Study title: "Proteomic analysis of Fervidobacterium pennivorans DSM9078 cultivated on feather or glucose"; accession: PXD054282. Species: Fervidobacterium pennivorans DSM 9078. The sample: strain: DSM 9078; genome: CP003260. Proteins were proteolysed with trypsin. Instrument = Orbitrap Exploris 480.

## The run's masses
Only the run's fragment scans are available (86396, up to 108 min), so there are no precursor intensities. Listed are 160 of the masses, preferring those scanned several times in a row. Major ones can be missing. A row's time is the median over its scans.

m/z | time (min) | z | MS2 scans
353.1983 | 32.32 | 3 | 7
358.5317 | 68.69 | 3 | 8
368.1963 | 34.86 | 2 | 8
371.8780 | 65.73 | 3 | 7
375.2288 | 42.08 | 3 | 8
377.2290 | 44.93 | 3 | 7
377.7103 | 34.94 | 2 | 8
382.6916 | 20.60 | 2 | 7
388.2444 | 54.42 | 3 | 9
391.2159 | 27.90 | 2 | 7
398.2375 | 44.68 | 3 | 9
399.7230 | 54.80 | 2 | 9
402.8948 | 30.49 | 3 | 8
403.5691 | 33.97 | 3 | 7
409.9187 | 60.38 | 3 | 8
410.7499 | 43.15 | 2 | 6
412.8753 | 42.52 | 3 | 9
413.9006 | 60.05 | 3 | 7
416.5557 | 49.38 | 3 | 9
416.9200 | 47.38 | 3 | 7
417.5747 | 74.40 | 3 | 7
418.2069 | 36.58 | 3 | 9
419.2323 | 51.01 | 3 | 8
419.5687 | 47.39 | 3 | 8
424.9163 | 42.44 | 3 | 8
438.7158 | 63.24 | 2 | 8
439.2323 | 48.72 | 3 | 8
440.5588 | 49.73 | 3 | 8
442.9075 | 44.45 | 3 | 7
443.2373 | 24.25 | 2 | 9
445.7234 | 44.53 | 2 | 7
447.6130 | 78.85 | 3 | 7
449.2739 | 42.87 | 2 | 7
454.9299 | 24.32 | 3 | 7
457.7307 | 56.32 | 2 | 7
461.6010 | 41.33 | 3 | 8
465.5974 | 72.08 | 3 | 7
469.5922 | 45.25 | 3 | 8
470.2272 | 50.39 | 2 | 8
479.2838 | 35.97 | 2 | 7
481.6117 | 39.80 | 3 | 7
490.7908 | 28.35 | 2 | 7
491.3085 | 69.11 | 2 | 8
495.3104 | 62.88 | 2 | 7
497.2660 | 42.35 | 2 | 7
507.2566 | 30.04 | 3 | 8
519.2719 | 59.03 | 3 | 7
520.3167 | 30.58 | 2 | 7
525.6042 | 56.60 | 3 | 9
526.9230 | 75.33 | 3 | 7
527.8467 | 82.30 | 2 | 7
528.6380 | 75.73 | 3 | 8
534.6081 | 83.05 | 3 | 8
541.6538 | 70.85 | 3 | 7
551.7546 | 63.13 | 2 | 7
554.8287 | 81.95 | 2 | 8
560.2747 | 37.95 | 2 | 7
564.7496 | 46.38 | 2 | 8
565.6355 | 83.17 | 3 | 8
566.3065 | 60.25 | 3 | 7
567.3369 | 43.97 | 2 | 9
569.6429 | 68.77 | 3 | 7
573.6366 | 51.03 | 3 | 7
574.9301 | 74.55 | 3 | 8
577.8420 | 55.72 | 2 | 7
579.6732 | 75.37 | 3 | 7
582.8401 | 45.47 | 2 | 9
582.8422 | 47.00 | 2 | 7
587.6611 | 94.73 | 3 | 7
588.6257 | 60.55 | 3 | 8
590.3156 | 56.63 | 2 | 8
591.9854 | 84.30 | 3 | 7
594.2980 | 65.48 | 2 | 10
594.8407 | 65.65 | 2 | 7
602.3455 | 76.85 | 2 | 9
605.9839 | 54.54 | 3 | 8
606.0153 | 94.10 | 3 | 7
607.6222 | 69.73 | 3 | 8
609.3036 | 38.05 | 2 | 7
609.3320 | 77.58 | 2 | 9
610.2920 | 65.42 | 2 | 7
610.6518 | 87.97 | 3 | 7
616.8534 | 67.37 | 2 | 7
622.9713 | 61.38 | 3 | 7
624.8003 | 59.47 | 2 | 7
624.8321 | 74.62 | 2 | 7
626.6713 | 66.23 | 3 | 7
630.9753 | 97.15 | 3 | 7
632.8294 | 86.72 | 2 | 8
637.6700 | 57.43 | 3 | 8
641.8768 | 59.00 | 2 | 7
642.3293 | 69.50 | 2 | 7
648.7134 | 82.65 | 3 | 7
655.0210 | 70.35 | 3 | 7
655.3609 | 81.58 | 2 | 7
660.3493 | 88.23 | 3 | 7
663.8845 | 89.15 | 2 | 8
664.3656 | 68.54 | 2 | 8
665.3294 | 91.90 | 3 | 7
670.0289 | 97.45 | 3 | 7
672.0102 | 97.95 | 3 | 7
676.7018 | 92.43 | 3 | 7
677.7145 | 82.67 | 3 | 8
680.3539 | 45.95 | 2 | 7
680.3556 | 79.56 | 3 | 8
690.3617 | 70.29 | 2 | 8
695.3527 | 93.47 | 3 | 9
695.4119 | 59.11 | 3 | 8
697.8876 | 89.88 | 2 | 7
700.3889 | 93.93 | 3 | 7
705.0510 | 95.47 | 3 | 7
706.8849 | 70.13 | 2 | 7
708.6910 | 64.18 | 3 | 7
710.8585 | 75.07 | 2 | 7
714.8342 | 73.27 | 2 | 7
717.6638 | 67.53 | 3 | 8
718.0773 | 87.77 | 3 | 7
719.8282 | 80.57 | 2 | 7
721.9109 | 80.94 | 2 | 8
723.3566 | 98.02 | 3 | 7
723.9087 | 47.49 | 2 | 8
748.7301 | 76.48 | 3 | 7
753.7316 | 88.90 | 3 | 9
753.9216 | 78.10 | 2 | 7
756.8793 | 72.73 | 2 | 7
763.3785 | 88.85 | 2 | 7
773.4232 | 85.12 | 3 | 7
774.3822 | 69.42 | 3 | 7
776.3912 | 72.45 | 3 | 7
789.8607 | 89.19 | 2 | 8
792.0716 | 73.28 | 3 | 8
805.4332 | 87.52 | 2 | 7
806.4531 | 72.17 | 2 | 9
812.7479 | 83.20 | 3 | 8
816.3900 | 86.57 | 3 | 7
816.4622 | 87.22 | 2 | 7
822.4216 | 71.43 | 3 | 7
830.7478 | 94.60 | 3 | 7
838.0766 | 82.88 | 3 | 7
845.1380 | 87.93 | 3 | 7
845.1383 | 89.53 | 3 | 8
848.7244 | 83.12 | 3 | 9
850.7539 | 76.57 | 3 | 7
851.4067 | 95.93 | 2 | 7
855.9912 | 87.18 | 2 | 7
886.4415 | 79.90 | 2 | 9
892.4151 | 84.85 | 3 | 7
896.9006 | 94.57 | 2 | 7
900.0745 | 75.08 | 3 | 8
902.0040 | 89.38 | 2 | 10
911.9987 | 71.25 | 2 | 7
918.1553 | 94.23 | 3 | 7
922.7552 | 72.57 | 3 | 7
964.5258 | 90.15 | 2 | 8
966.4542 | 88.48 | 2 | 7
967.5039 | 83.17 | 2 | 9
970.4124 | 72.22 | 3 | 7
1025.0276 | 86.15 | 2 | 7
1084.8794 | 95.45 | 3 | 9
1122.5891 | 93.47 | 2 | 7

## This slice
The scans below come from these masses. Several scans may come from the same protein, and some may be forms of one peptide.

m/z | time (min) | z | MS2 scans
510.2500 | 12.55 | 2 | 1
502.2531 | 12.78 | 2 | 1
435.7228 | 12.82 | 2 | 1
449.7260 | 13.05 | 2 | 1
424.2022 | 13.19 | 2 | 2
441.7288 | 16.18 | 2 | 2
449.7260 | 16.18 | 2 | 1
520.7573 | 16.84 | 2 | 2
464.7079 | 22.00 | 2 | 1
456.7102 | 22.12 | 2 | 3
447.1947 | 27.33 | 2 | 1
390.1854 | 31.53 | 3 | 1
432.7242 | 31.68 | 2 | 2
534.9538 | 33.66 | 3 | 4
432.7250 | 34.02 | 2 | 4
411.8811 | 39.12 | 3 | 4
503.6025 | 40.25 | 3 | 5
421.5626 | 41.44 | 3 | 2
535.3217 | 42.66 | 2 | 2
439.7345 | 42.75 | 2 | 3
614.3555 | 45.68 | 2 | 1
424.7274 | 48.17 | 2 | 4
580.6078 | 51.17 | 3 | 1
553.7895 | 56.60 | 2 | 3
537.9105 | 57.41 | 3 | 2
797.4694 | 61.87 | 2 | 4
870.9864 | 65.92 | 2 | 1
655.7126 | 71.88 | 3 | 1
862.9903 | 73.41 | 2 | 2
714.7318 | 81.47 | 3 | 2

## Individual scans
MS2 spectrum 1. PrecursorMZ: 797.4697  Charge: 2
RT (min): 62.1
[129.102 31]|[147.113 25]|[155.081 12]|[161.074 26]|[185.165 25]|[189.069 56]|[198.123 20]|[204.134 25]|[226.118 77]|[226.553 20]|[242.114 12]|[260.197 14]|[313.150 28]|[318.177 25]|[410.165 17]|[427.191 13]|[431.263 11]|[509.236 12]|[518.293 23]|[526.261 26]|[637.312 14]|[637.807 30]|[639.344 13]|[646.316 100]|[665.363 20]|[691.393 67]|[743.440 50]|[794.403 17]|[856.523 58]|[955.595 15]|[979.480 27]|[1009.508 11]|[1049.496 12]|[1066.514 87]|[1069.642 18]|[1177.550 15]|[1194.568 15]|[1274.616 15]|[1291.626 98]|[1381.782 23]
Proposed peptide: IVPGSANVIGGQGAIIK 0.90
Peaks accounted for: 129.10 is y(1)-H2O; 147.11 is y(1); 185.17 is a(2); 242.11 is internal PGS; 260.20 is y(2); 313.15 is internal PGSA; 427.19 is internal PGSAN; 526.26 is internal PGSANV; 639.34 is b(7); 691.39 is y(15)^2; 743.44 is y(8); 856.52 is y(9); 955.60 is y(10); 1069.64 is y(11); 1381.78 is y(15)

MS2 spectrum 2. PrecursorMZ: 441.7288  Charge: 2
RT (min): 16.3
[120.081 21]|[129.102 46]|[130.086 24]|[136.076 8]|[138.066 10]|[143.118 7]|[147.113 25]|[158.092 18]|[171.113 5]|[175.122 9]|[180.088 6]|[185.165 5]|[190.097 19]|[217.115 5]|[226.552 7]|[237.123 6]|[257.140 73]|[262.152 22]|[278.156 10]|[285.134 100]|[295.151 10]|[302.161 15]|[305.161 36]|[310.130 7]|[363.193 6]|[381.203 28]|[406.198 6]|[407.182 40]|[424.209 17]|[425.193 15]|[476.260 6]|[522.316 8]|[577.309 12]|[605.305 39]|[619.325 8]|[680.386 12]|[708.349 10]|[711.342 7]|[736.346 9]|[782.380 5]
Proposed peptide: RVYGEMK 0.95
Peaks accounted for: 129.10 is y(1)-H2O; 130.09 is y(1)-NH3; 136.08 is Imm-Y; 147.11 is y(1); 278.16 is y(2); 476.26 is b(4); 577.31 is a(5); 605.31 is b(5); 708.35 is a(6); 736.35 is b(6)

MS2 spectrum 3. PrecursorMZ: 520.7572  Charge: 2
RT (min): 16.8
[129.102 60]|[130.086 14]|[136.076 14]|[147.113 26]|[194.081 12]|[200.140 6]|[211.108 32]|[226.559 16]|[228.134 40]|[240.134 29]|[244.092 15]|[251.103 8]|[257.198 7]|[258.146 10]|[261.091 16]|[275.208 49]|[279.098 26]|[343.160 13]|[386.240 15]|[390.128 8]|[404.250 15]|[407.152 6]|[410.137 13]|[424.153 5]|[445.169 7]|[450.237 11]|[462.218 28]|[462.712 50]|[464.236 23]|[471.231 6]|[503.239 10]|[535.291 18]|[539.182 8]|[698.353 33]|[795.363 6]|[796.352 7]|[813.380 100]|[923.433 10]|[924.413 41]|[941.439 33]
Proposed peptide: VQDYMEKK 0.99
Peaks accounted for: 129.10 is y(1)-H2O; 130.09 is y(1)-NH3; 136.08 is Imm-Y; 147.11 is y(1); 200.14 is a(2); 211.11 is b(2)-NH3; 228.13 is b(2); 240.13 is internal EK-H2O; 244.09 is internal QD; 251.10 is internal DY-CO; 257.20 is y(2)-H2O; 258.15 is internal EK; 261.09 is internal ME; 275.21 is y(2); 279.10 is internal DY; 343.16 is b(3); 386.24 is y(3)-H2O; 404.25 is y(3); 410.14 is internal DYM; 424.15 is internal YME; 462.22 is y(7)-H2O^2; 462.71 is y(7)-NH3^2; 535.29 is y(4); 539.18 is internal DYME; 698.35 is y(5); 795.36 is y(6)-H2O; 796.35 is y(6)-NH3; 813.38 is y(6); 923.43 is y(7)-H2O; 924.41 is y(7)-NH3; 941.44 is y(7)

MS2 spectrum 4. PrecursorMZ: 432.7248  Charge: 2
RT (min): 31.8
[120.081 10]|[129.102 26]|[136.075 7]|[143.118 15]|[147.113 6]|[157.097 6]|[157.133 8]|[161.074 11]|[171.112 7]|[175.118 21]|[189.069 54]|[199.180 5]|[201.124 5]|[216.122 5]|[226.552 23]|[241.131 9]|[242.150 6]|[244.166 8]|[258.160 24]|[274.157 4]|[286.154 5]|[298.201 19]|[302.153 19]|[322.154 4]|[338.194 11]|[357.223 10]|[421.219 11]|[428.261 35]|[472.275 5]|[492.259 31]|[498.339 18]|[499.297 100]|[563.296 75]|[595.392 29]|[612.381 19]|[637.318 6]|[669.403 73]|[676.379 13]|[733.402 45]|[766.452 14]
Proposed peptide: MGIAAVM[Oxidation]R 0.99
Peaks accounted for: 161.07 is a(2); 175.12 is y(1); 189.07 is b(2); 242.15 is internal GIA; 274.16 is a(3); 302.15 is b(3); 322.15 is y(2); 357.22 is y(3)-CH4SO; 421.22 is y(3); 428.26 is y(4)-CH4SO; 492.26 is y(4); 499.30 is y(5)-CH4SO; 563.30 is y(5); 612.38 is y(6)-CH4SO; 669.40 is y(7)-CH4SO; 676.38 is y(6); 733.40 is y(7)

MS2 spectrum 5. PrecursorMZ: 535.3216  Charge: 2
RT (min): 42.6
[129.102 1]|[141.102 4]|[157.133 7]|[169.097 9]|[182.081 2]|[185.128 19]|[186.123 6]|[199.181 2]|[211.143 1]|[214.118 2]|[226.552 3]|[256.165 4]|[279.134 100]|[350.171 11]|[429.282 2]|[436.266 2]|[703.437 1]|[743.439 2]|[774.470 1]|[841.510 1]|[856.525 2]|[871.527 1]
Proposed peptide: NVIGGQGAIIK 0.60
Peaks accounted for: 129.10 is y(1)-H2O; 186.12 is a(2); 214.12 is b(2); 743.44 is y(8); 856.53 is y(9)

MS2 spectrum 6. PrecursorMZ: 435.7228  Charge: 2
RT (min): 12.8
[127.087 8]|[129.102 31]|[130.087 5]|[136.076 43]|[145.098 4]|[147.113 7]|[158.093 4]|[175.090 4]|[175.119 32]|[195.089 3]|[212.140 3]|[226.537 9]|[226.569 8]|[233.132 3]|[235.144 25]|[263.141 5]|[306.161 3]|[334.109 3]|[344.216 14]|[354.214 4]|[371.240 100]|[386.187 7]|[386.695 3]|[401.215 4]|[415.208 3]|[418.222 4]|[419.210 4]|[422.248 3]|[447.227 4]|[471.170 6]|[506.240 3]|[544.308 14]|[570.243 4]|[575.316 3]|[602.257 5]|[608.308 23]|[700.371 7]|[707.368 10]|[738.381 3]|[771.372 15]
Proposed peptide: VYGEM[Oxidation]KK 0.98
Peaks accounted for: 129.10 is y(1)-H2O; 130.09 is y(1)-NH3; 136.08 is Imm-Y; 147.11 is y(1); 235.14 is a(2); 263.14 is b(2); 334.11 is internal GEM[Oxidation]; 386.19 is y(6)^2; 422.25 is y(3); 544.31 is y(5)-CH4SO; 608.31 is y(5); 771.37 is y(6)

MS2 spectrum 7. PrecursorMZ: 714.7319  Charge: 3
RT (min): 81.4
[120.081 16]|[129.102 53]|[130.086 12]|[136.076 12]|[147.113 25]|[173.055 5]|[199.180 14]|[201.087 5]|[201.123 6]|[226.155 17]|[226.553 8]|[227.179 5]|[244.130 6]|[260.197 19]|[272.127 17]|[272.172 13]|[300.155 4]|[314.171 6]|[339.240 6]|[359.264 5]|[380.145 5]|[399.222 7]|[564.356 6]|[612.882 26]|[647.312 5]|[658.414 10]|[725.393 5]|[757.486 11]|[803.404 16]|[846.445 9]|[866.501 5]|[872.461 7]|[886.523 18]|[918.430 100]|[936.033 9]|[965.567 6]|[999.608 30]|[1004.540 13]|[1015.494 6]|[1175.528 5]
Proposed peptide: DGVFLDRDPKLEVGELVLK 0.98
Peaks accounted for: 120.08 is Imm-F; 129.10 is y(1)-H2O; 130.09 is y(1)-NH3; 147.11 is y(1); 173.06 is b(2); 226.16 is internal PK; 244.13 is a(3); 260.20 is y(2); 272.13 is b(3); 300.16 is internal GEL; 339.24 is internal PKL; 359.26 is y(3); 399.22 is internal LEVG; 564.36 is y(10)^2; 612.88 is y(11)^2; 658.41 is y(6); 757.49 is y(7); 803.40 is b(7); 886.52 is y(8); 918.43 is b(8); 936.03 is y(16)^2; 999.61 is y(9)

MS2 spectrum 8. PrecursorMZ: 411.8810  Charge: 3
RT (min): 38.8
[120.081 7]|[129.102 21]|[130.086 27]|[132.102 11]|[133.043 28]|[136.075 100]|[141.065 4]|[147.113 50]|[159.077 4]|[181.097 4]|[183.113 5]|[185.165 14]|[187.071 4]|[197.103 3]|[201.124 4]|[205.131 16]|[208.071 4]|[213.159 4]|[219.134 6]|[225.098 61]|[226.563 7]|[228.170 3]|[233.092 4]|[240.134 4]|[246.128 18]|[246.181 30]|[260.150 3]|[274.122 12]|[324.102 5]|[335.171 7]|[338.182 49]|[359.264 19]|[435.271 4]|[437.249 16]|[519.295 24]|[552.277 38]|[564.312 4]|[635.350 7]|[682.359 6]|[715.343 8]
Proposed peptide: SHIVDYC[Carbamidomethyl]IVK 0.99
Peaks accounted for: 129.10 is y(1)-H2O; 130.09 is y(1)-NH3; 133.04 is Imm-C(cam); 136.08 is Imm-Y; 147.11 is y(1); 185.17 is internal IV-CO; 197.10 is a(2); 213.16 is internal IV; 225.10 is b(2); 228.17 is y(2)-H2O; 246.13 is internal C[Carbamidomethyl]I-CO; 246.18 is y(2); 260.15 is y(4)^2; 274.12 is internal C[Carbamidomethyl]I; 324.10 is internal YC[Carbamidomethyl]; 338.18 is b(3); 359.26 is y(3); 437.25 is b(4); 519.30 is y(4); 552.28 is b(5); 682.36 is y(5); 715.34 is b(6)

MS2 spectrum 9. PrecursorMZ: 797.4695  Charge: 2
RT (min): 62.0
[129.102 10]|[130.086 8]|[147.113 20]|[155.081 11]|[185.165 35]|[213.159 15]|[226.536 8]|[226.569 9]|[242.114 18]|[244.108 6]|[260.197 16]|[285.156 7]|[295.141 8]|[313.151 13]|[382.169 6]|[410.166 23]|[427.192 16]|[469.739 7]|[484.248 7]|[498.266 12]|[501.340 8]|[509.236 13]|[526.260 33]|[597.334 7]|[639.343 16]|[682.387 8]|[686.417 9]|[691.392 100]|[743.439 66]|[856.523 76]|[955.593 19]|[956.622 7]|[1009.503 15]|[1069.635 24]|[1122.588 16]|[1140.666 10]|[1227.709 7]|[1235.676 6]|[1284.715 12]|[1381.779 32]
Same precursor as scan 1 and at about the same time. Recurring here: scan 1's y(1), y(2), y(8), y(9), y(10), y(11), y(15) and y(15)^2.
Proposed peptide: IVPGSANVIGGQGAIIK 0.99
Peaks accounted for: 129.10 is y(1)-H2O; 130.09 is y(1)-NH3; 147.11 is y(1); 155.08 is internal PG; 185.17 is a(2); 213.16 is b(2); 242.11 is internal PGS; 260.20 is y(2); 285.16 is internal ANV; 313.15 is internal PGSA; 427.19 is internal PGSAN; 501.34 is y(5); 526.26 is internal PGSANV; 639.34 is b(7); 682.39 is y(15)-H2O^2; 686.42 is y(7); 691.39 is y(15)^2; 743.44 is y(8); 856.52 is y(9); 955.59 is y(10); 1069.64 is y(11); 1140.67 is y(12); 1227.71 is y(13); 1284.72 is y(14); 1381.78 is y(15)

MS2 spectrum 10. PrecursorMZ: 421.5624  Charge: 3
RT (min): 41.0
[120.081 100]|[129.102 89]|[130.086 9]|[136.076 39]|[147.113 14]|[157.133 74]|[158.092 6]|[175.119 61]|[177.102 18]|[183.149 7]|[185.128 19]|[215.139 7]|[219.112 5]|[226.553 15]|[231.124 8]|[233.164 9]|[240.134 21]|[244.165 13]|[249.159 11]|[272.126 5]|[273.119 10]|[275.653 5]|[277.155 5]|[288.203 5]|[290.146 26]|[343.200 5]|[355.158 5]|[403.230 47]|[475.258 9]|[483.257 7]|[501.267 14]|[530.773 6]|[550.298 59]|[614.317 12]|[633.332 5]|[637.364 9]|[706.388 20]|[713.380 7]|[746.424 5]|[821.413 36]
Proposed peptide: ALEKDGVFLDR 0.50; or AIEKDGVFLDR 0.50
Leucine and isoleucine cannot be told apart here.
Fragments explained for the leading candidate: 120.08 is Imm-F; 157.13 is a(2); 158.09 is y(1)-NH3; 175.12 is y(1); 185.13 is b(2); 272.13 is internal DGV; 273.12 is y(2)-NH3; 275.65 is y(4)^2; 290.15 is y(2); 403.23 is y(3); 475.26 is y(8)^2; 530.77 is y(9)-H2O^2; 550.30 is y(4); 614.32 is b(6); 706.39 is y(6); 713.38 is b(7); 821.41 is y(7)

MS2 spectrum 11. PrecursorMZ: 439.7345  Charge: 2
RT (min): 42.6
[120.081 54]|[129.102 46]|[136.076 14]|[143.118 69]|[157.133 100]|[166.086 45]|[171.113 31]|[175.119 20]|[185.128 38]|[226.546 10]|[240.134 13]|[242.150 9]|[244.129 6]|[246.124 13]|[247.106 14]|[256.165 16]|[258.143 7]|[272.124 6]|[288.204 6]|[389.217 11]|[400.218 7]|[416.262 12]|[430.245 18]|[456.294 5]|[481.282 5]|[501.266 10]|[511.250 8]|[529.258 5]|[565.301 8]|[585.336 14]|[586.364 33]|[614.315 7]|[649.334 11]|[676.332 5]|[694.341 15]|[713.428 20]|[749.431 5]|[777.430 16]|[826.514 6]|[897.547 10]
Proposed peptide: ALEKDGVF 0.50; or AIEKDGVF 0.50
Leucine and isoleucine cannot be told apart here.
Fragments explained for the leading candidate: 120.08 is Imm-F; 157.13 is a(2); 166.09 is y(1); 185.13 is b(2); 272.12 is internal DGV; 400.22 is internal KDGV; 565.30 is y(5); 614.32 is b(6); 676.33 is y(6)-H2O; 694.34 is y(6)

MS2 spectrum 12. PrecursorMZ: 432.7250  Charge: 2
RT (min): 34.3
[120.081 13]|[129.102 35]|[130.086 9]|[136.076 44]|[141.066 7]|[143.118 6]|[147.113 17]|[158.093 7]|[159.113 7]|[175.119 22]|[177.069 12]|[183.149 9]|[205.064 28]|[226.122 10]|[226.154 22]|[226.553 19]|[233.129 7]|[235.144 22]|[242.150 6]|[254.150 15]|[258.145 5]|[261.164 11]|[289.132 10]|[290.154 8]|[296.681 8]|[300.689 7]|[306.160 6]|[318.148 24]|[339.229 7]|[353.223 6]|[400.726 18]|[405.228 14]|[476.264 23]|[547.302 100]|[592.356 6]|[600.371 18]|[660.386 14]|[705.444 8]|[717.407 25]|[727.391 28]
Proposed peptide: M[Oxidation]GIAAVMR 0.99
Peaks accounted for: 141.07 is b(2)-CH4SO; 158.09 is y(1)-NH3; 175.12 is y(1); 177.07 is a(2); 205.06 is b(2); 242.15 is internal GIA; 254.15 is b(3)-CH4SO; 289.13 is y(2)-NH3; 290.15 is a(3); 306.16 is y(2); 318.15 is b(3); 400.73 is precursor-CH4SO^2; 405.23 is y(3); 476.26 is y(4); 547.30 is y(5); 660.39 is y(6); 717.41 is y(7)

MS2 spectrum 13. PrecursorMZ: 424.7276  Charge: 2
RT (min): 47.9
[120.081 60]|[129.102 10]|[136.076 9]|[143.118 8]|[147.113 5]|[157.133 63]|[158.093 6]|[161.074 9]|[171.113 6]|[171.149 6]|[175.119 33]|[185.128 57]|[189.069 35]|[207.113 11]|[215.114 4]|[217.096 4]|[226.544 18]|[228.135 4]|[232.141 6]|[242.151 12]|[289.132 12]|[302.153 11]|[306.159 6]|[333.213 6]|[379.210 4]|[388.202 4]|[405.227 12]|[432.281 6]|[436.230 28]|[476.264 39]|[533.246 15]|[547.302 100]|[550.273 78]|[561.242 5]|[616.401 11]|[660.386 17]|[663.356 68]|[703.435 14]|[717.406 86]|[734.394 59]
Against scan 4, this peptide measures about 15.99 Da lighter. Recurring here: scan 4's b(2), b(3) and y(1). Shifted by that mass: scan 4's y(2) to 306.16, y(3) to 405.23, y(4) to 476.26, y(5) to 547.30, y(6) to 660.39.
Proposed peptide: MGIAAVMR 0.99
Peaks accounted for: 158.09 is y(1)-NH3; 161.07 is a(2); 175.12 is y(1); 189.07 is b(2); 242.15 is internal GIA; 289.13 is y(2)-NH3; 302.15 is b(3); 306.16 is y(2); 388.20 is y(3)-NH3; 405.23 is y(3); 476.26 is y(4); 547.30 is y(5); 660.39 is y(6); 717.41 is y(7)

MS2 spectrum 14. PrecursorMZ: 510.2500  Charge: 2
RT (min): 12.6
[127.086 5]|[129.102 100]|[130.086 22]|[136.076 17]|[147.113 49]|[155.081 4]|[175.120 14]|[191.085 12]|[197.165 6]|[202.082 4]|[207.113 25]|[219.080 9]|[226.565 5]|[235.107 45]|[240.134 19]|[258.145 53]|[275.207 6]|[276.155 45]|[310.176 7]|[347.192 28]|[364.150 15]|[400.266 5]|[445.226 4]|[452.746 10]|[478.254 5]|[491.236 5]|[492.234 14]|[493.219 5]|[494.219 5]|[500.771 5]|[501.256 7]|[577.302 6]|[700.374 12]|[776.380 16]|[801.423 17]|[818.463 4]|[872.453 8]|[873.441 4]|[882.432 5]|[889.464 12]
Proposed peptide: M[Oxidation]ATGENPKR 0.90
Peaks accounted for: 155.08 is b(2)-CH4SO; 175.12 is y(1); 191.09 is a(2); 219.08 is b(2); 400.27 is y(3); 478.25 is precursor-CH4SO^2; 700.37 is y(6); 801.42 is y(7); 872.45 is y(8)

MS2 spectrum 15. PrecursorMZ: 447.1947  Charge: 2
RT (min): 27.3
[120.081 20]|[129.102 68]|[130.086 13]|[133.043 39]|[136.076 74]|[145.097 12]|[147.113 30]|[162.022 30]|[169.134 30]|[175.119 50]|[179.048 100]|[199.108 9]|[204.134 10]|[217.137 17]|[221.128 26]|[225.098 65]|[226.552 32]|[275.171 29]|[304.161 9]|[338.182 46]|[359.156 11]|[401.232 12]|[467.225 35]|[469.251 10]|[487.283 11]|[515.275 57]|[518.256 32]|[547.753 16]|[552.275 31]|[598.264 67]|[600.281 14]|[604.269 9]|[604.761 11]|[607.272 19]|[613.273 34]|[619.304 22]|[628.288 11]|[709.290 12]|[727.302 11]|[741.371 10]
Against scan 8, the neutral mass is about 340.25 Da lighter. Recurring here: scan 8's b(2), b(3) and b(5). Shifted by that mass: scan 8's y(4) to 179.05 (y(1) here).
Proposed peptide: SHIVDYC[Carbamidomethyl] 0.90
Peaks accounted for: 133.04 is Imm-C(cam); 136.08 is Imm-Y; 179.05 is y(1); 225.10 is b(2); 338.18 is b(3); 552.28 is b(5)

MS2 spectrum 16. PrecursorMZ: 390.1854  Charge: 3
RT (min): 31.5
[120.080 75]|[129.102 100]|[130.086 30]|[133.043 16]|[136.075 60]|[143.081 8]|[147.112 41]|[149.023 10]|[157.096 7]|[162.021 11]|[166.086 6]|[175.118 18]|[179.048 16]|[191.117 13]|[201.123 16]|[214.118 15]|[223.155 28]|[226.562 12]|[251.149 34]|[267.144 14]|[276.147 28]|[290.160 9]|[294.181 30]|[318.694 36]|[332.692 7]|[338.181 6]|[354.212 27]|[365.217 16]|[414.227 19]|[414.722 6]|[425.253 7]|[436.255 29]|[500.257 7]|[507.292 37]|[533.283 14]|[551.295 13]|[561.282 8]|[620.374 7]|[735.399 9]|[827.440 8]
Proposed peptide: FKSHIVDYC[Carbamidomethyl] 0.40
Peaks accounted for: 120.08 is Imm-F; 133.04 is Imm-C(cam); 136.08 is Imm-Y; 179.05 is y(1); 338.18 is internal SHI; 414.23 is b(7)^2; 500.26 is b(4); 827.44 is b(7)

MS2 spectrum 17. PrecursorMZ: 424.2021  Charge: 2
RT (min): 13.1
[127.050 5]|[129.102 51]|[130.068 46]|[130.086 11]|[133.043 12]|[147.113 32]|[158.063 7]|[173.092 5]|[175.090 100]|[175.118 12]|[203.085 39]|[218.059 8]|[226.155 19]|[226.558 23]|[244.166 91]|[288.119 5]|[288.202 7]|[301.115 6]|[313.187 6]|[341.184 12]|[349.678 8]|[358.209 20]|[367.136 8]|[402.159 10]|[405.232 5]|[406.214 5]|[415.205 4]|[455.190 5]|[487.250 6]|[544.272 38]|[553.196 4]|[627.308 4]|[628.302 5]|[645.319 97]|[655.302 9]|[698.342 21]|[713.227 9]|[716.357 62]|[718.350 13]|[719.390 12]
Proposed peptide: MATGENPK 0.99
Peaks accounted for: 129.10 is y(1)-H2O; 130.09 is y(1)-NH3; 147.11 is y(1); 173.09 is internal AT; 175.09 is a(2); 203.09 is b(2); 226.16 is y(2)-H2O; 244.17 is y(2); 288.12 is internal TGE; 301.12 is internal GEN; 341.18 is y(3)-NH3; 349.68 is y(7)-H2O^2; 358.21 is y(3); 402.16 is internal TGEN; 487.25 is y(4); 544.27 is y(5); 627.31 is y(6)-H2O; 645.32 is y(6); 698.34 is y(7)-H2O; 716.36 is y(7)

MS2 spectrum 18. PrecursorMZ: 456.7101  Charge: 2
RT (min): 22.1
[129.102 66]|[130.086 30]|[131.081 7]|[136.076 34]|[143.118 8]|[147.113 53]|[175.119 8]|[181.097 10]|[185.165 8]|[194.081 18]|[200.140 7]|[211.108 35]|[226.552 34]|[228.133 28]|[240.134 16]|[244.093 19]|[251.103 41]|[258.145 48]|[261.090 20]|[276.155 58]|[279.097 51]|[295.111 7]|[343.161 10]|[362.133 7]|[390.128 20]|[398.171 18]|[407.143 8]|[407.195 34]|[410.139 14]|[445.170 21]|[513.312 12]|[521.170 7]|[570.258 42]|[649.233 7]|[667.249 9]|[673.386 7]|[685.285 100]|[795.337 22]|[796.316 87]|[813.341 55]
Against scan 3, this peptide measures about 128.09 Da lighter. Shared peaks include that scan's b(2), b(3) and y(1). Shifted by that mass: that scan's y(3) to 276.16 (y(2) here), y(4) to 407.20 (y(3) here), y(5) to 570.26 (y(4) here), y(6) to 685.29 (y(5) here), y(7) to 813.34 (y(6) here).
Proposed peptide: VQDYMEK 0.99
Peaks accounted for: 129.10 is y(1)-H2O; 130.09 is y(1)-NH3; 136.08 is Imm-Y; 147.11 is y(1); 200.14 is a(2); 211.11 is b(2)-NH3; 228.13 is b(2); 244.09 is internal QD; 251.10 is internal DY-CO; 258.15 is y(2)-H2O; 261.09 is internal ME; 276.16 is y(2); 279.10 is internal DY; 295.11 is internal YM; 343.16 is b(3); 398.17 is y(6)-H2O^2; 407.20 is y(3); 410.14 is internal DYM; 570.26 is y(4); 685.29 is y(5); 795.34 is y(6)-H2O; 796.32 is y(6)-NH3; 813.34 is y(6)

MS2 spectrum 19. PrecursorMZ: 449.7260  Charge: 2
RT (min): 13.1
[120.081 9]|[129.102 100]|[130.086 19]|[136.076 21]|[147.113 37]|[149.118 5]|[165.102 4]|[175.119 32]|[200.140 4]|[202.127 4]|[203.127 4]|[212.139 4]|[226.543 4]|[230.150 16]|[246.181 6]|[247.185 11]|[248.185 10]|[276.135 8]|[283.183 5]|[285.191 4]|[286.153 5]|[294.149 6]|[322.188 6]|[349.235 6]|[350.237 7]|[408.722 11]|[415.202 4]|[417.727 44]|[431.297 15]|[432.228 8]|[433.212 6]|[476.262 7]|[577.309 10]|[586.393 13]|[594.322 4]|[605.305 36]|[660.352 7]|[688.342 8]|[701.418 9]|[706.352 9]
Relative to scan 2, the neutral mass is about 15.99 Da heavier. Shared peaks include that scan's b(4), b(5) and y(1). Moved by the same mass: that scan's y(2) to 294.15.
Proposed peptide: RVYGEM[Oxidation]K 0.98
Peaks accounted for: 129.10 is y(1)-H2O; 130.09 is y(1)-NH3; 136.08 is Imm-Y; 147.11 is y(1); 230.15 is y(2)-CH4SO; 294.15 is y(2); 417.73 is precursor-CH4SO^2; 476.26 is b(4); 577.31 is a(5); 605.31 is b(5); 688.34 is b(6)-CH4SO

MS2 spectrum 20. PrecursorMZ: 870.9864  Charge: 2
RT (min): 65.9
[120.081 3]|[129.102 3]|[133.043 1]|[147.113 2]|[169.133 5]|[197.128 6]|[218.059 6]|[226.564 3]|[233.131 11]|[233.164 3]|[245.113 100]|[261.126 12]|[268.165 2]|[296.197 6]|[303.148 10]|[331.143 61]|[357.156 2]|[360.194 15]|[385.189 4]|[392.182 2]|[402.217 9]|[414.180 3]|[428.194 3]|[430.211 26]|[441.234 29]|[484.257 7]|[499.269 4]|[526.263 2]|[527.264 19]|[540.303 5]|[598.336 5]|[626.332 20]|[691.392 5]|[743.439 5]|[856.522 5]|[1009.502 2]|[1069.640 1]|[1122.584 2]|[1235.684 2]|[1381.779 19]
Compared with scan 1, the neutral mass is about 147.03 Da heavier. Shared peaks include that scan's y(1), y(8), y(9), y(11), y(15) and y(15)^2.
Proposed peptide: M[Oxidation]IVPGSANVIGGQGAIIK 0.90
Peaks accounted for: 129.10 is y(1)-H2O; 147.11 is y(1); 197.13 is b(2)-CH4SO; 233.13 is a(2); 261.13 is b(2); 296.20 is b(3)-CH4SO; 360.19 is b(3); 691.39 is y(15)^2; 743.44 is y(8); 856.52 is y(9); 1069.64 is y(11); 1381.78 is y(15)

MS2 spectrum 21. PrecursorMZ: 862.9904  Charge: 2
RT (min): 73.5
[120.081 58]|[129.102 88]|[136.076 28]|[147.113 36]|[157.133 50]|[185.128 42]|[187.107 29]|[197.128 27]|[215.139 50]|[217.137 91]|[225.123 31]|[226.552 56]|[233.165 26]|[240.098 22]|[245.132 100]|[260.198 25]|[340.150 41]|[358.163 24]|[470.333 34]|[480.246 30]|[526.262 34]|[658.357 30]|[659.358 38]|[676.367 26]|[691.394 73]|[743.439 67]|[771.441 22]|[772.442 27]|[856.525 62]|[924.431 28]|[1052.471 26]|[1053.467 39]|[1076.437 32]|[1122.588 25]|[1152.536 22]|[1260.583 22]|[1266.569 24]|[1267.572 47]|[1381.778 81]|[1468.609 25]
Against scan 20, this peptide measures about 15.99 Da lighter. Recurring here: that scan's y(1), y(8), y(9), y(15) and y(15)^2. Shifted by that mass: scan 20's b(2) to 245.13.
Proposed peptide: MIVPGSANVIGGQGAIIK 0.90
Peaks accounted for: 129.10 is y(1)-H2O; 147.11 is y(1); 217.14 is a(2); 245.13 is b(2); 260.20 is y(2); 526.26 is internal PGSANV; 691.39 is y(15)^2; 743.44 is y(8); 856.53 is y(9); 1381.78 is y(15)

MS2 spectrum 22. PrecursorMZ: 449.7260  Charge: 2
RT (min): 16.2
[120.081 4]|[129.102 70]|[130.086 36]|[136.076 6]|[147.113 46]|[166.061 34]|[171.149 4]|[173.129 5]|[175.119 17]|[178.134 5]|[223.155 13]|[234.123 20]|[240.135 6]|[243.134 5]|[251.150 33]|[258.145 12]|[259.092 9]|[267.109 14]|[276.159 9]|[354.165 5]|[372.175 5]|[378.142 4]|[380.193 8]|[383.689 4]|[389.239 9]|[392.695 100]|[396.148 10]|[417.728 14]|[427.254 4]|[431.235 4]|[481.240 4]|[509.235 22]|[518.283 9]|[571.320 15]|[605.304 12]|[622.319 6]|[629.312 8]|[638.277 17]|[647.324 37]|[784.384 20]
Proposed peptide: RVYGEM[Oxidation]K 0.90
Peaks accounted for: 129.10 is y(1)-H2O; 130.09 is y(1)-NH3; 136.08 is Imm-Y; 147.11 is y(1); 417.73 is precursor-CH4SO^2; 605.30 is b(5)
Probable second peptide in the scan: IHEELEK (2+, m/z 449.24): 251.15 is b(2); 380.19 is b(3); 389.24 is y(3); 509.24 is b(4); 518.28 is y(4); 622.32 is b(5); 647.32 is y(5); 784.38 is y(6)

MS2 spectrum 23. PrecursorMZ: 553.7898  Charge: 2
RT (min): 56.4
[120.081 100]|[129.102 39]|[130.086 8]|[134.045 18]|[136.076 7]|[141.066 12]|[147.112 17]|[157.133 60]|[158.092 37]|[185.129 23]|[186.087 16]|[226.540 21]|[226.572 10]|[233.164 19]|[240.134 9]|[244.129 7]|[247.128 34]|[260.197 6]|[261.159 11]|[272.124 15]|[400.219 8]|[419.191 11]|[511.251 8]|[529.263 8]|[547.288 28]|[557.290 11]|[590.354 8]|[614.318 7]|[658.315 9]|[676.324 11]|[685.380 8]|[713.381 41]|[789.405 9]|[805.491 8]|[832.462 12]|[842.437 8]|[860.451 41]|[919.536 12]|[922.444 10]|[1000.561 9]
Proposed peptide: ALEKDGVFLD 0.50; or AIEKDGVFLD 0.50
Leucine and isoleucine cannot be told apart here.
Fragments explained for the leading candidate: 120.08 is Imm-F; 134.05 is y(1); 157.13 is a(2); 185.13 is b(2); 233.16 is internal FL-CO; 244.13 is internal KD; 247.13 is y(2); 261.16 is internal FL; 272.12 is internal DGV; 400.22 is internal KDGV; 419.19 is internal DGVF; 557.29 is b(5); 614.32 is b(6); 713.38 is b(7); 842.44 is b(8)-H2O; 860.45 is b(8); 922.44 is y(8)

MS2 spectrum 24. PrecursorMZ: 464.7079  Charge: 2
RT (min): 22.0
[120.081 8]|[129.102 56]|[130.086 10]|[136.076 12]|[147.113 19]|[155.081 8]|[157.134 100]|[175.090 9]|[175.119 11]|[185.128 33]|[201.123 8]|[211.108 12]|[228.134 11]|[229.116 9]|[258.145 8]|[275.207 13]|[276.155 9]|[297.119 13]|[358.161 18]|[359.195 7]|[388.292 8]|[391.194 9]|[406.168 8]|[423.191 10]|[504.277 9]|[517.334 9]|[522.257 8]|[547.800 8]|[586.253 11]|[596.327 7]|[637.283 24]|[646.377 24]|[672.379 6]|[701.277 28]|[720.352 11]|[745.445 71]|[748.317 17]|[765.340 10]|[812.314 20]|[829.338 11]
Compared with scan 18, the neutral mass is about 16.00 Da heavier. Recurring here: that scan's b(2), y(1) and y(2). Moved by the same mass: scan 18's y(3) to 423.19, y(4) to 586.25, y(5) to 701.28, y(6) to 829.34.
Proposed peptide: VQDYM[Oxidation]EK 0.99
Peaks accounted for: 129.10 is y(1)-H2O; 130.09 is y(1)-NH3; 136.08 is Imm-Y; 147.11 is y(1); 211.11 is b(2)-NH3; 228.13 is b(2); 258.15 is y(2)-H2O; 276.16 is y(2); 406.17 is y(3)-NH3; 423.19 is y(3); 522.26 is y(4)-CH4SO; 586.25 is y(4); 637.28 is y(5)-CH4SO; 701.28 is y(5); 765.34 is y(6)-CH4SO; 812.31 is y(6)-NH3; 829.34 is y(6)
Probable second peptide in the scan: AIVEEIKK (2+, m/z 465.29): 185.13 is b(2); 275.21 is y(2); 388.29 is y(3); 517.33 is y(4); 646.38 is y(5); 745.45 is y(6)

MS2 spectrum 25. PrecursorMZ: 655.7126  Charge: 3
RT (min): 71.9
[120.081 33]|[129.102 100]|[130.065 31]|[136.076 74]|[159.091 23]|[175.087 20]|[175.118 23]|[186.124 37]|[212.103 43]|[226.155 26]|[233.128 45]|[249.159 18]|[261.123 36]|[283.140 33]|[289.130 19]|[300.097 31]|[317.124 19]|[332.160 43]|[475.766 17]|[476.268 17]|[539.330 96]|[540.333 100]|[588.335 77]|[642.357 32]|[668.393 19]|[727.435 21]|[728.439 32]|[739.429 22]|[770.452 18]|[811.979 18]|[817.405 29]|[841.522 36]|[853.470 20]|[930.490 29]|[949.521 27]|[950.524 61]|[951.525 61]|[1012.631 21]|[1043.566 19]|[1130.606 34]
Proposed peptide: DPKLEVGELVLKGEIPAR isolated at M+2 0.60
Peaks accounted for: 175.12 is y(1); 588.34 is b(11)-H2O^2; 642.36 is y(6); 770.45 is y(7); 811.98 is y(15)^2

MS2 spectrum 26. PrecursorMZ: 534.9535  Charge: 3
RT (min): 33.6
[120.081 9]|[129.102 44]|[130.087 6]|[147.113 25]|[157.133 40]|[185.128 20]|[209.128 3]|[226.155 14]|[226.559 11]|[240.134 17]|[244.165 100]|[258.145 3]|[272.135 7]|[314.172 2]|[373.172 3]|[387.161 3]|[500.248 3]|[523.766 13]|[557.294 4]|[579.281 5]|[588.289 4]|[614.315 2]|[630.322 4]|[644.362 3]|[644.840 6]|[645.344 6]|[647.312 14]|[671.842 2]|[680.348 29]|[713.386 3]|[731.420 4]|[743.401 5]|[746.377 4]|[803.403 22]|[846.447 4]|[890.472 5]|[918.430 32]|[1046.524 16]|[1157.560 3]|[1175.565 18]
Proposed peptide: ALEKDGVFLDRDPK 0.50; or AIEKDGVFLDRDPK 0.50
Leucine and isoleucine cannot be told apart here.
Fragments explained for the leading candidate: 120.08 is Imm-F; 129.10 is y(1)-H2O; 130.09 is y(1)-NH3; 147.11 is y(1); 157.13 is a(2); 185.13 is b(2); 226.16 is y(2)-H2O; 244.17 is y(2); 258.15 is y(4)^2; 272.14 is internal DR; 314.17 is b(3); 373.17 is internal EKD; 387.16 is internal DRD; 500.25 is internal LDRD; 557.29 is b(5); 614.32 is b(6); 630.32 is y(5); 645.34 is y(11)^2; 671.84 is b(12)-NH3^2; 680.35 is b(12)^2; 713.39 is b(7); 743.40 is y(6); 890.47 is y(7)

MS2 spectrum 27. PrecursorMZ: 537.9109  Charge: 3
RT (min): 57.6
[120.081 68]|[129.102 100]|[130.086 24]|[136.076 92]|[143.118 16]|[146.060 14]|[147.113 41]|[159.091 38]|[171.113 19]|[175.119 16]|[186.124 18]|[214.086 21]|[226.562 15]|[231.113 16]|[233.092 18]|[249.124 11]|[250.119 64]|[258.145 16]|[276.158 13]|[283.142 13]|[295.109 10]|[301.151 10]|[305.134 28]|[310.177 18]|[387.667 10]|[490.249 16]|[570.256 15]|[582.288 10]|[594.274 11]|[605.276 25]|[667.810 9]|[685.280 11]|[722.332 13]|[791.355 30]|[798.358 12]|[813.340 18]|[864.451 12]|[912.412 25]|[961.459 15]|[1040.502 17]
Compared with scan 18, this peptide measures about 699.31 Da heavier. Recurring here: that scan's y(1), y(2), y(4), y(5) and y(6).
Proposed peptide: NYFM[Oxidation]KVQDYMEK 0.99
Peaks accounted for: 120.08 is Imm-F; 129.10 is y(1)-H2O; 130.09 is y(1)-NH3; 136.08 is Imm-Y; 147.11 is y(1); 250.12 is a(2); 258.15 is y(2)-H2O; 276.16 is y(2); 295.11 is internal FM[Oxidation]; 570.26 is y(4); 594.27 is y(9)^2; 667.81 is y(10)^2; 685.28 is y(5); 813.34 is y(6); 912.41 is y(7); 1040.50 is y(8)

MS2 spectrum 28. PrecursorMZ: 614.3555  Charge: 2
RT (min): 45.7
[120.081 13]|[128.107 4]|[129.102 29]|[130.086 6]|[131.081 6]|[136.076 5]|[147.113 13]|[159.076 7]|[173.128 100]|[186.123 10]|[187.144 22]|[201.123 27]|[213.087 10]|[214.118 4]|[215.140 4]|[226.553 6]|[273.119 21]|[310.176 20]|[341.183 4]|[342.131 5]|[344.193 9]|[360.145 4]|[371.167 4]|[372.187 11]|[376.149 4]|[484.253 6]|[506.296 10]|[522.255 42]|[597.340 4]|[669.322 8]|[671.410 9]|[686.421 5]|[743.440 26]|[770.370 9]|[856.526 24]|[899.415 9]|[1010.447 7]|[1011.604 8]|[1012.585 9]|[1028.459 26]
Compared with scan 9, this peptide measures about 366.23 Da lighter. The peaks in common include scan 9's y(1), y(7), y(8) and y(9). Shifted by that mass: that scan's b(7) to 273.12 (b(3) here).
Proposed peptide: SANVIGGQGAIIK 0.99
Peaks accounted for: 129.10 is y(1)-H2O; 130.09 is y(1)-NH3; 131.08 is a(2); 147.11 is y(1); 159.08 is b(2); 273.12 is b(3); 344.19 is a(4); 372.19 is b(4); 686.42 is y(7); 743.44 is y(8); 856.53 is y(9)

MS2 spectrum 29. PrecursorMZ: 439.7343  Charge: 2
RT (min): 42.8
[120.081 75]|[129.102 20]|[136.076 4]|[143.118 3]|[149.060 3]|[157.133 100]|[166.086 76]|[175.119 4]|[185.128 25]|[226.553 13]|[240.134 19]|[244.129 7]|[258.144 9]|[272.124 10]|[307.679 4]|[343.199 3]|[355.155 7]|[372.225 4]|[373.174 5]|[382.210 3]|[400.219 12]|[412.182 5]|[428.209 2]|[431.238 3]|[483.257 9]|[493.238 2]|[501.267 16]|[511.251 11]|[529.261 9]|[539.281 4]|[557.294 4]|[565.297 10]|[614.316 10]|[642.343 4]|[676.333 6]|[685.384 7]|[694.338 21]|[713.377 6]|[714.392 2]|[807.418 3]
Proposed peptide: ALEKDGVF 0.50; or AIEKDGVF 0.50
Leucine and isoleucine cannot be told apart here.
Fragments explained for the leading candidate: 120.08 is Imm-F; 157.13 is a(2); 166.09 is y(1); 185.13 is b(2); 240.13 is internal EK-H2O; 244.13 is internal KD; 258.14 is internal EK; 272.12 is internal DGV; 373.17 is internal EKD; 400.22 is internal KDGV; 539.28 is b(5)-H2O; 557.29 is b(5); 565.30 is y(5); 614.32 is b(6); 676.33 is y(6)-H2O; 685.38 is a(7); 694.34 is y(6); 713.38 is b(7); 807.42 is y(7)

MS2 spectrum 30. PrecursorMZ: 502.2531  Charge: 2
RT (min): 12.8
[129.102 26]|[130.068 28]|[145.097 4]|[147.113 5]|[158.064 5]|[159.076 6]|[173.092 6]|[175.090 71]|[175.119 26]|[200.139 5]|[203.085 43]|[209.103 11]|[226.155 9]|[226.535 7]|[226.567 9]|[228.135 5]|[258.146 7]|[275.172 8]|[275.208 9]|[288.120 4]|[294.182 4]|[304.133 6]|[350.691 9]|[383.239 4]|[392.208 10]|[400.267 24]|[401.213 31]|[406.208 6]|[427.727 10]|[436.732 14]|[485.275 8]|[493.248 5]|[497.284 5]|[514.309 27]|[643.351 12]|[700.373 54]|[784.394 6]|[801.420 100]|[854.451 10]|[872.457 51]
Relative to scan 14, the neutral mass is about 15.99 Da lighter. Recurring here: scan 14's y(1), y(3), y(6), y(7) and y(8). Shifted by that mass: scan 14's b(2) to 203.09.
Proposed peptide: MATGENPKR 0.99
Peaks accounted for: 145.10 is internal AT-CO; 159.08 is internal TG; 173.09 is internal AT; 175.09 is a(2); 175.12 is y(1); 203.09 is b(2); 226.16 is internal PK; 288.12 is internal TGE; 304.13 is b(3); 350.69 is y(6)^2; 383.24 is y(3)-NH3; 392.21 is y(7)-H2O^2; 400.27 is y(3); 401.21 is y(7)^2; 427.73 is y(8)-H2O^2; 436.73 is y(8)^2; 493.25 is precursor-H2O^2; 497.28 is y(4)-NH3; 514.31 is y(4); 643.35 is y(5); 700.37 is y(6); 784.39 is y(7)-NH3; 801.42 is y(7); 854.45 is y(8)-H2O; 872.46 is y(8)

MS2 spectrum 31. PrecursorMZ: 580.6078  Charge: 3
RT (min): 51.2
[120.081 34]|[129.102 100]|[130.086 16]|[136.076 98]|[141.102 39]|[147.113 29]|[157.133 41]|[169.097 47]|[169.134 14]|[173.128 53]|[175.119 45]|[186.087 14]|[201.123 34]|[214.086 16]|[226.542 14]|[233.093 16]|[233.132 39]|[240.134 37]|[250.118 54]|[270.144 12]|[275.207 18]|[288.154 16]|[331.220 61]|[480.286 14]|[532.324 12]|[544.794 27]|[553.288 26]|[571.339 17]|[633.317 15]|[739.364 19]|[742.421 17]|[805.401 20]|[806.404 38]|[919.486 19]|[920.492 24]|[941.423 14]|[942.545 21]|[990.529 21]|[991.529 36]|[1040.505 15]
Against scan 27, the neutral mass is about 128.09 Da heavier. Shared peaks include scan 27's y(1). Shifted by that mass: that scan's y(6) to 941.42 (y(7) here), y(7) to 1040.51 (y(8) here).
Proposed peptide: NYFM[Oxidation]KVQDYMEKK 0.90
Peaks accounted for: 120.08 is Imm-F; 129.10 is y(1)-H2O; 130.09 is y(1)-NH3; 136.08 is Imm-Y; 147.11 is y(1); 250.12 is a(2); 275.21 is y(2); 941.42 is y(7); 1040.51 is y(8)

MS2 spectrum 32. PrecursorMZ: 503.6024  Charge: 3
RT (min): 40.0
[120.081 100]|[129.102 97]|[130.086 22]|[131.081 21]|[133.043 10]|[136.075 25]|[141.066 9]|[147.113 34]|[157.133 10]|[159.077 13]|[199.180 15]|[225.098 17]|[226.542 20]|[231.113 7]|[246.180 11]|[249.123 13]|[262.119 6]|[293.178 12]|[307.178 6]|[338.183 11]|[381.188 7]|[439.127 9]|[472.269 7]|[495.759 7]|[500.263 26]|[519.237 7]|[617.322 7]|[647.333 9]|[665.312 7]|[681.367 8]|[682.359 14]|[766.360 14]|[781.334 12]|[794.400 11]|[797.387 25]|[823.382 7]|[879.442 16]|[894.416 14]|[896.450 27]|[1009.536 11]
Against scan 8, the neutral mass is about 275.16 Da heavier. The peaks in common include scan 8's y(1), y(2) and y(5). Shifted by that mass: scan 8's b(2) to 500.26 (b(4) here).
Proposed peptide: FKSHIVDYC[Carbamidomethyl]IVK 0.99
Peaks accounted for: 120.08 is Imm-F; 129.10 is y(1)-H2O; 130.09 is y(1)-NH3; 133.04 is Imm-C(cam); 136.08 is Imm-Y; 147.11 is y(1); 225.10 is internal SH; 246.18 is y(2); 307.18 is b(5)^2; 338.18 is internal SHI; 439.13 is internal DYC[Carbamidomethyl]; 472.27 is a(4); 495.76 is b(8)^2; 500.26 is b(4); 617.32 is y(10)^2; 681.37 is y(11)^2; 682.36 is y(5); 797.39 is y(6); 879.44 is y(7)-NH3; 896.45 is y(7); 1009.54 is y(8)

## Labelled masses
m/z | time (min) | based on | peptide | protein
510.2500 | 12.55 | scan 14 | M[Oxidation]ATGENPKR | Amidohydrolase, imidazolonepropionase (H9UB97)
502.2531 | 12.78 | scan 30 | MATGENPKR | Amidohydrolase, imidazolonepropionase (H9UB97)
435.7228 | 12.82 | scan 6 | VYGEM[Oxidation]KK | Amidohydrolase, imidazolonepropionase (H9UB97)
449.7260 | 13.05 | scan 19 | RVYGEM[Oxidation]K | Amidohydrolase, imidazolonepropionase (H9UB97)
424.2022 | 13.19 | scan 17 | MATGENPK | Amidohydrolase, imidazolonepropionase (H9UB97)
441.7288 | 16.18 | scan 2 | RVYGEMK | Amidohydrolase, imidazolonepropionase (H9UB97)
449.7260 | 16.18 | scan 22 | RVYGEM[Oxidation]K | Amidohydrolase, imidazolonepropionase (H9UB97)
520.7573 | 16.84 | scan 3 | VQDYMEKK | Amidohydrolase, imidazolonepropionase (H9UB97)
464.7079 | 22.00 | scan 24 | VQDYM[Oxidation]EK | Amidohydrolase, imidazolonepropionase (H9UB97)
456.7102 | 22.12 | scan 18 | VQDYMEK | Amidohydrolase, imidazolonepropionase (H9UB97)
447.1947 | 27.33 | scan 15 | SHIVDYC[Carbamidomethyl] | Amidohydrolase, imidazolonepropionase (H9UB97)
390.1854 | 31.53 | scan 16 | FKSHIVDYC[Carbamidomethyl] (only a guess) | Amidohydrolase, imidazolonepropionase (H9UB97), if the peptide is right
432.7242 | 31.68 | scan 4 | MGIAAVM[Oxidation]R | Amidohydrolase, imidazolonepropionase (H9UB97)
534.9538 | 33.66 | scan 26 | ALEKDGVFLDRDPK (I or L uncertain) | Amidohydrolase, imidazolonepropionase (H9UB97)
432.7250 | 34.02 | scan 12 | M[Oxidation]GIAAVMR | Amidohydrolase, imidazolonepropionase (H9UB97)
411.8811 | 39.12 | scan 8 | SHIVDYC[Carbamidomethyl]IVK | Amidohydrolase, imidazolonepropionase (H9UB97)
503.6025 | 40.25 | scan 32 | FKSHIVDYC[Carbamidomethyl]IVK | Amidohydrolase, imidazolonepropionase (H9UB97)
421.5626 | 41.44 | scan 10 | ALEKDGVFLDR (I or L uncertain) | Amidohydrolase, imidazolonepropionase (H9UB97)
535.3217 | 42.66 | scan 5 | NVIGGQGAIIK (uncertain) | Amidohydrolase, imidazolonepropionase (H9UB97), if the peptide is right
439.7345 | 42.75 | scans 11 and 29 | ALEKDGVF (I or L uncertain) | Amidohydrolase, imidazolonepropionase (H9UB97)
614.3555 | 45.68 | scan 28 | SANVIGGQGAIIK | Amidohydrolase, imidazolonepropionase (H9UB97)
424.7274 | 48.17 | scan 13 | MGIAAVMR | Amidohydrolase, imidazolonepropionase (H9UB97)
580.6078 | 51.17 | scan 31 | NYFM[Oxidation]KVQDYMEKK | Amidohydrolase, imidazolonepropionase (H9UB97)
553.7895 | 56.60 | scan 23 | ALEKDGVFLD (I or L uncertain) | Amidohydrolase, imidazolonepropionase (H9UB97)
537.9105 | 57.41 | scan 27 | NYFM[Oxidation]KVQDYMEK | Amidohydrolase, imidazolonepropionase (H9UB97)
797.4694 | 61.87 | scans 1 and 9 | IVPGSANVIGGQGAIIK | Amidohydrolase, imidazolonepropionase (H9UB97)
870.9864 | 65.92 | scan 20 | M[Oxidation]IVPGSANVIGGQGAIIK | Amidohydrolase, imidazolonepropionase (H9UB97)
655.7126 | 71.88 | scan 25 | DPKLEVGELVLKGEIPAR isolated at M+2 (uncertain) | Amidohydrolase, imidazolonepropionase (H9UB97), if the peptide is right
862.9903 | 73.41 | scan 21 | MIVPGSANVIGGQGAIIK | Amidohydrolase, imidazolonepropionase (H9UB97)
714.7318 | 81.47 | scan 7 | DGVFLDRDPKLEVGELVLK | Amidohydrolase, imidazolonepropionase (H9UB97)

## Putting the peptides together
- Scans 1, 2, 3, 4, 6, 7, 8, 9, 10, 11, 12, 13, 14, 15, 17, 18, 19, 20, 21, 22, 23, 24, 26, 27, 28, 29, 30, 31 and 32: 20 peptides of Amidohydrolase, imidazolonepropionase (Ferpe_0662, H9UB97). These scans cover residues 113-142, 149-164, 170-190 and 193-215 of its 386 residues. Scans 5, 16 and 25 may belong here too.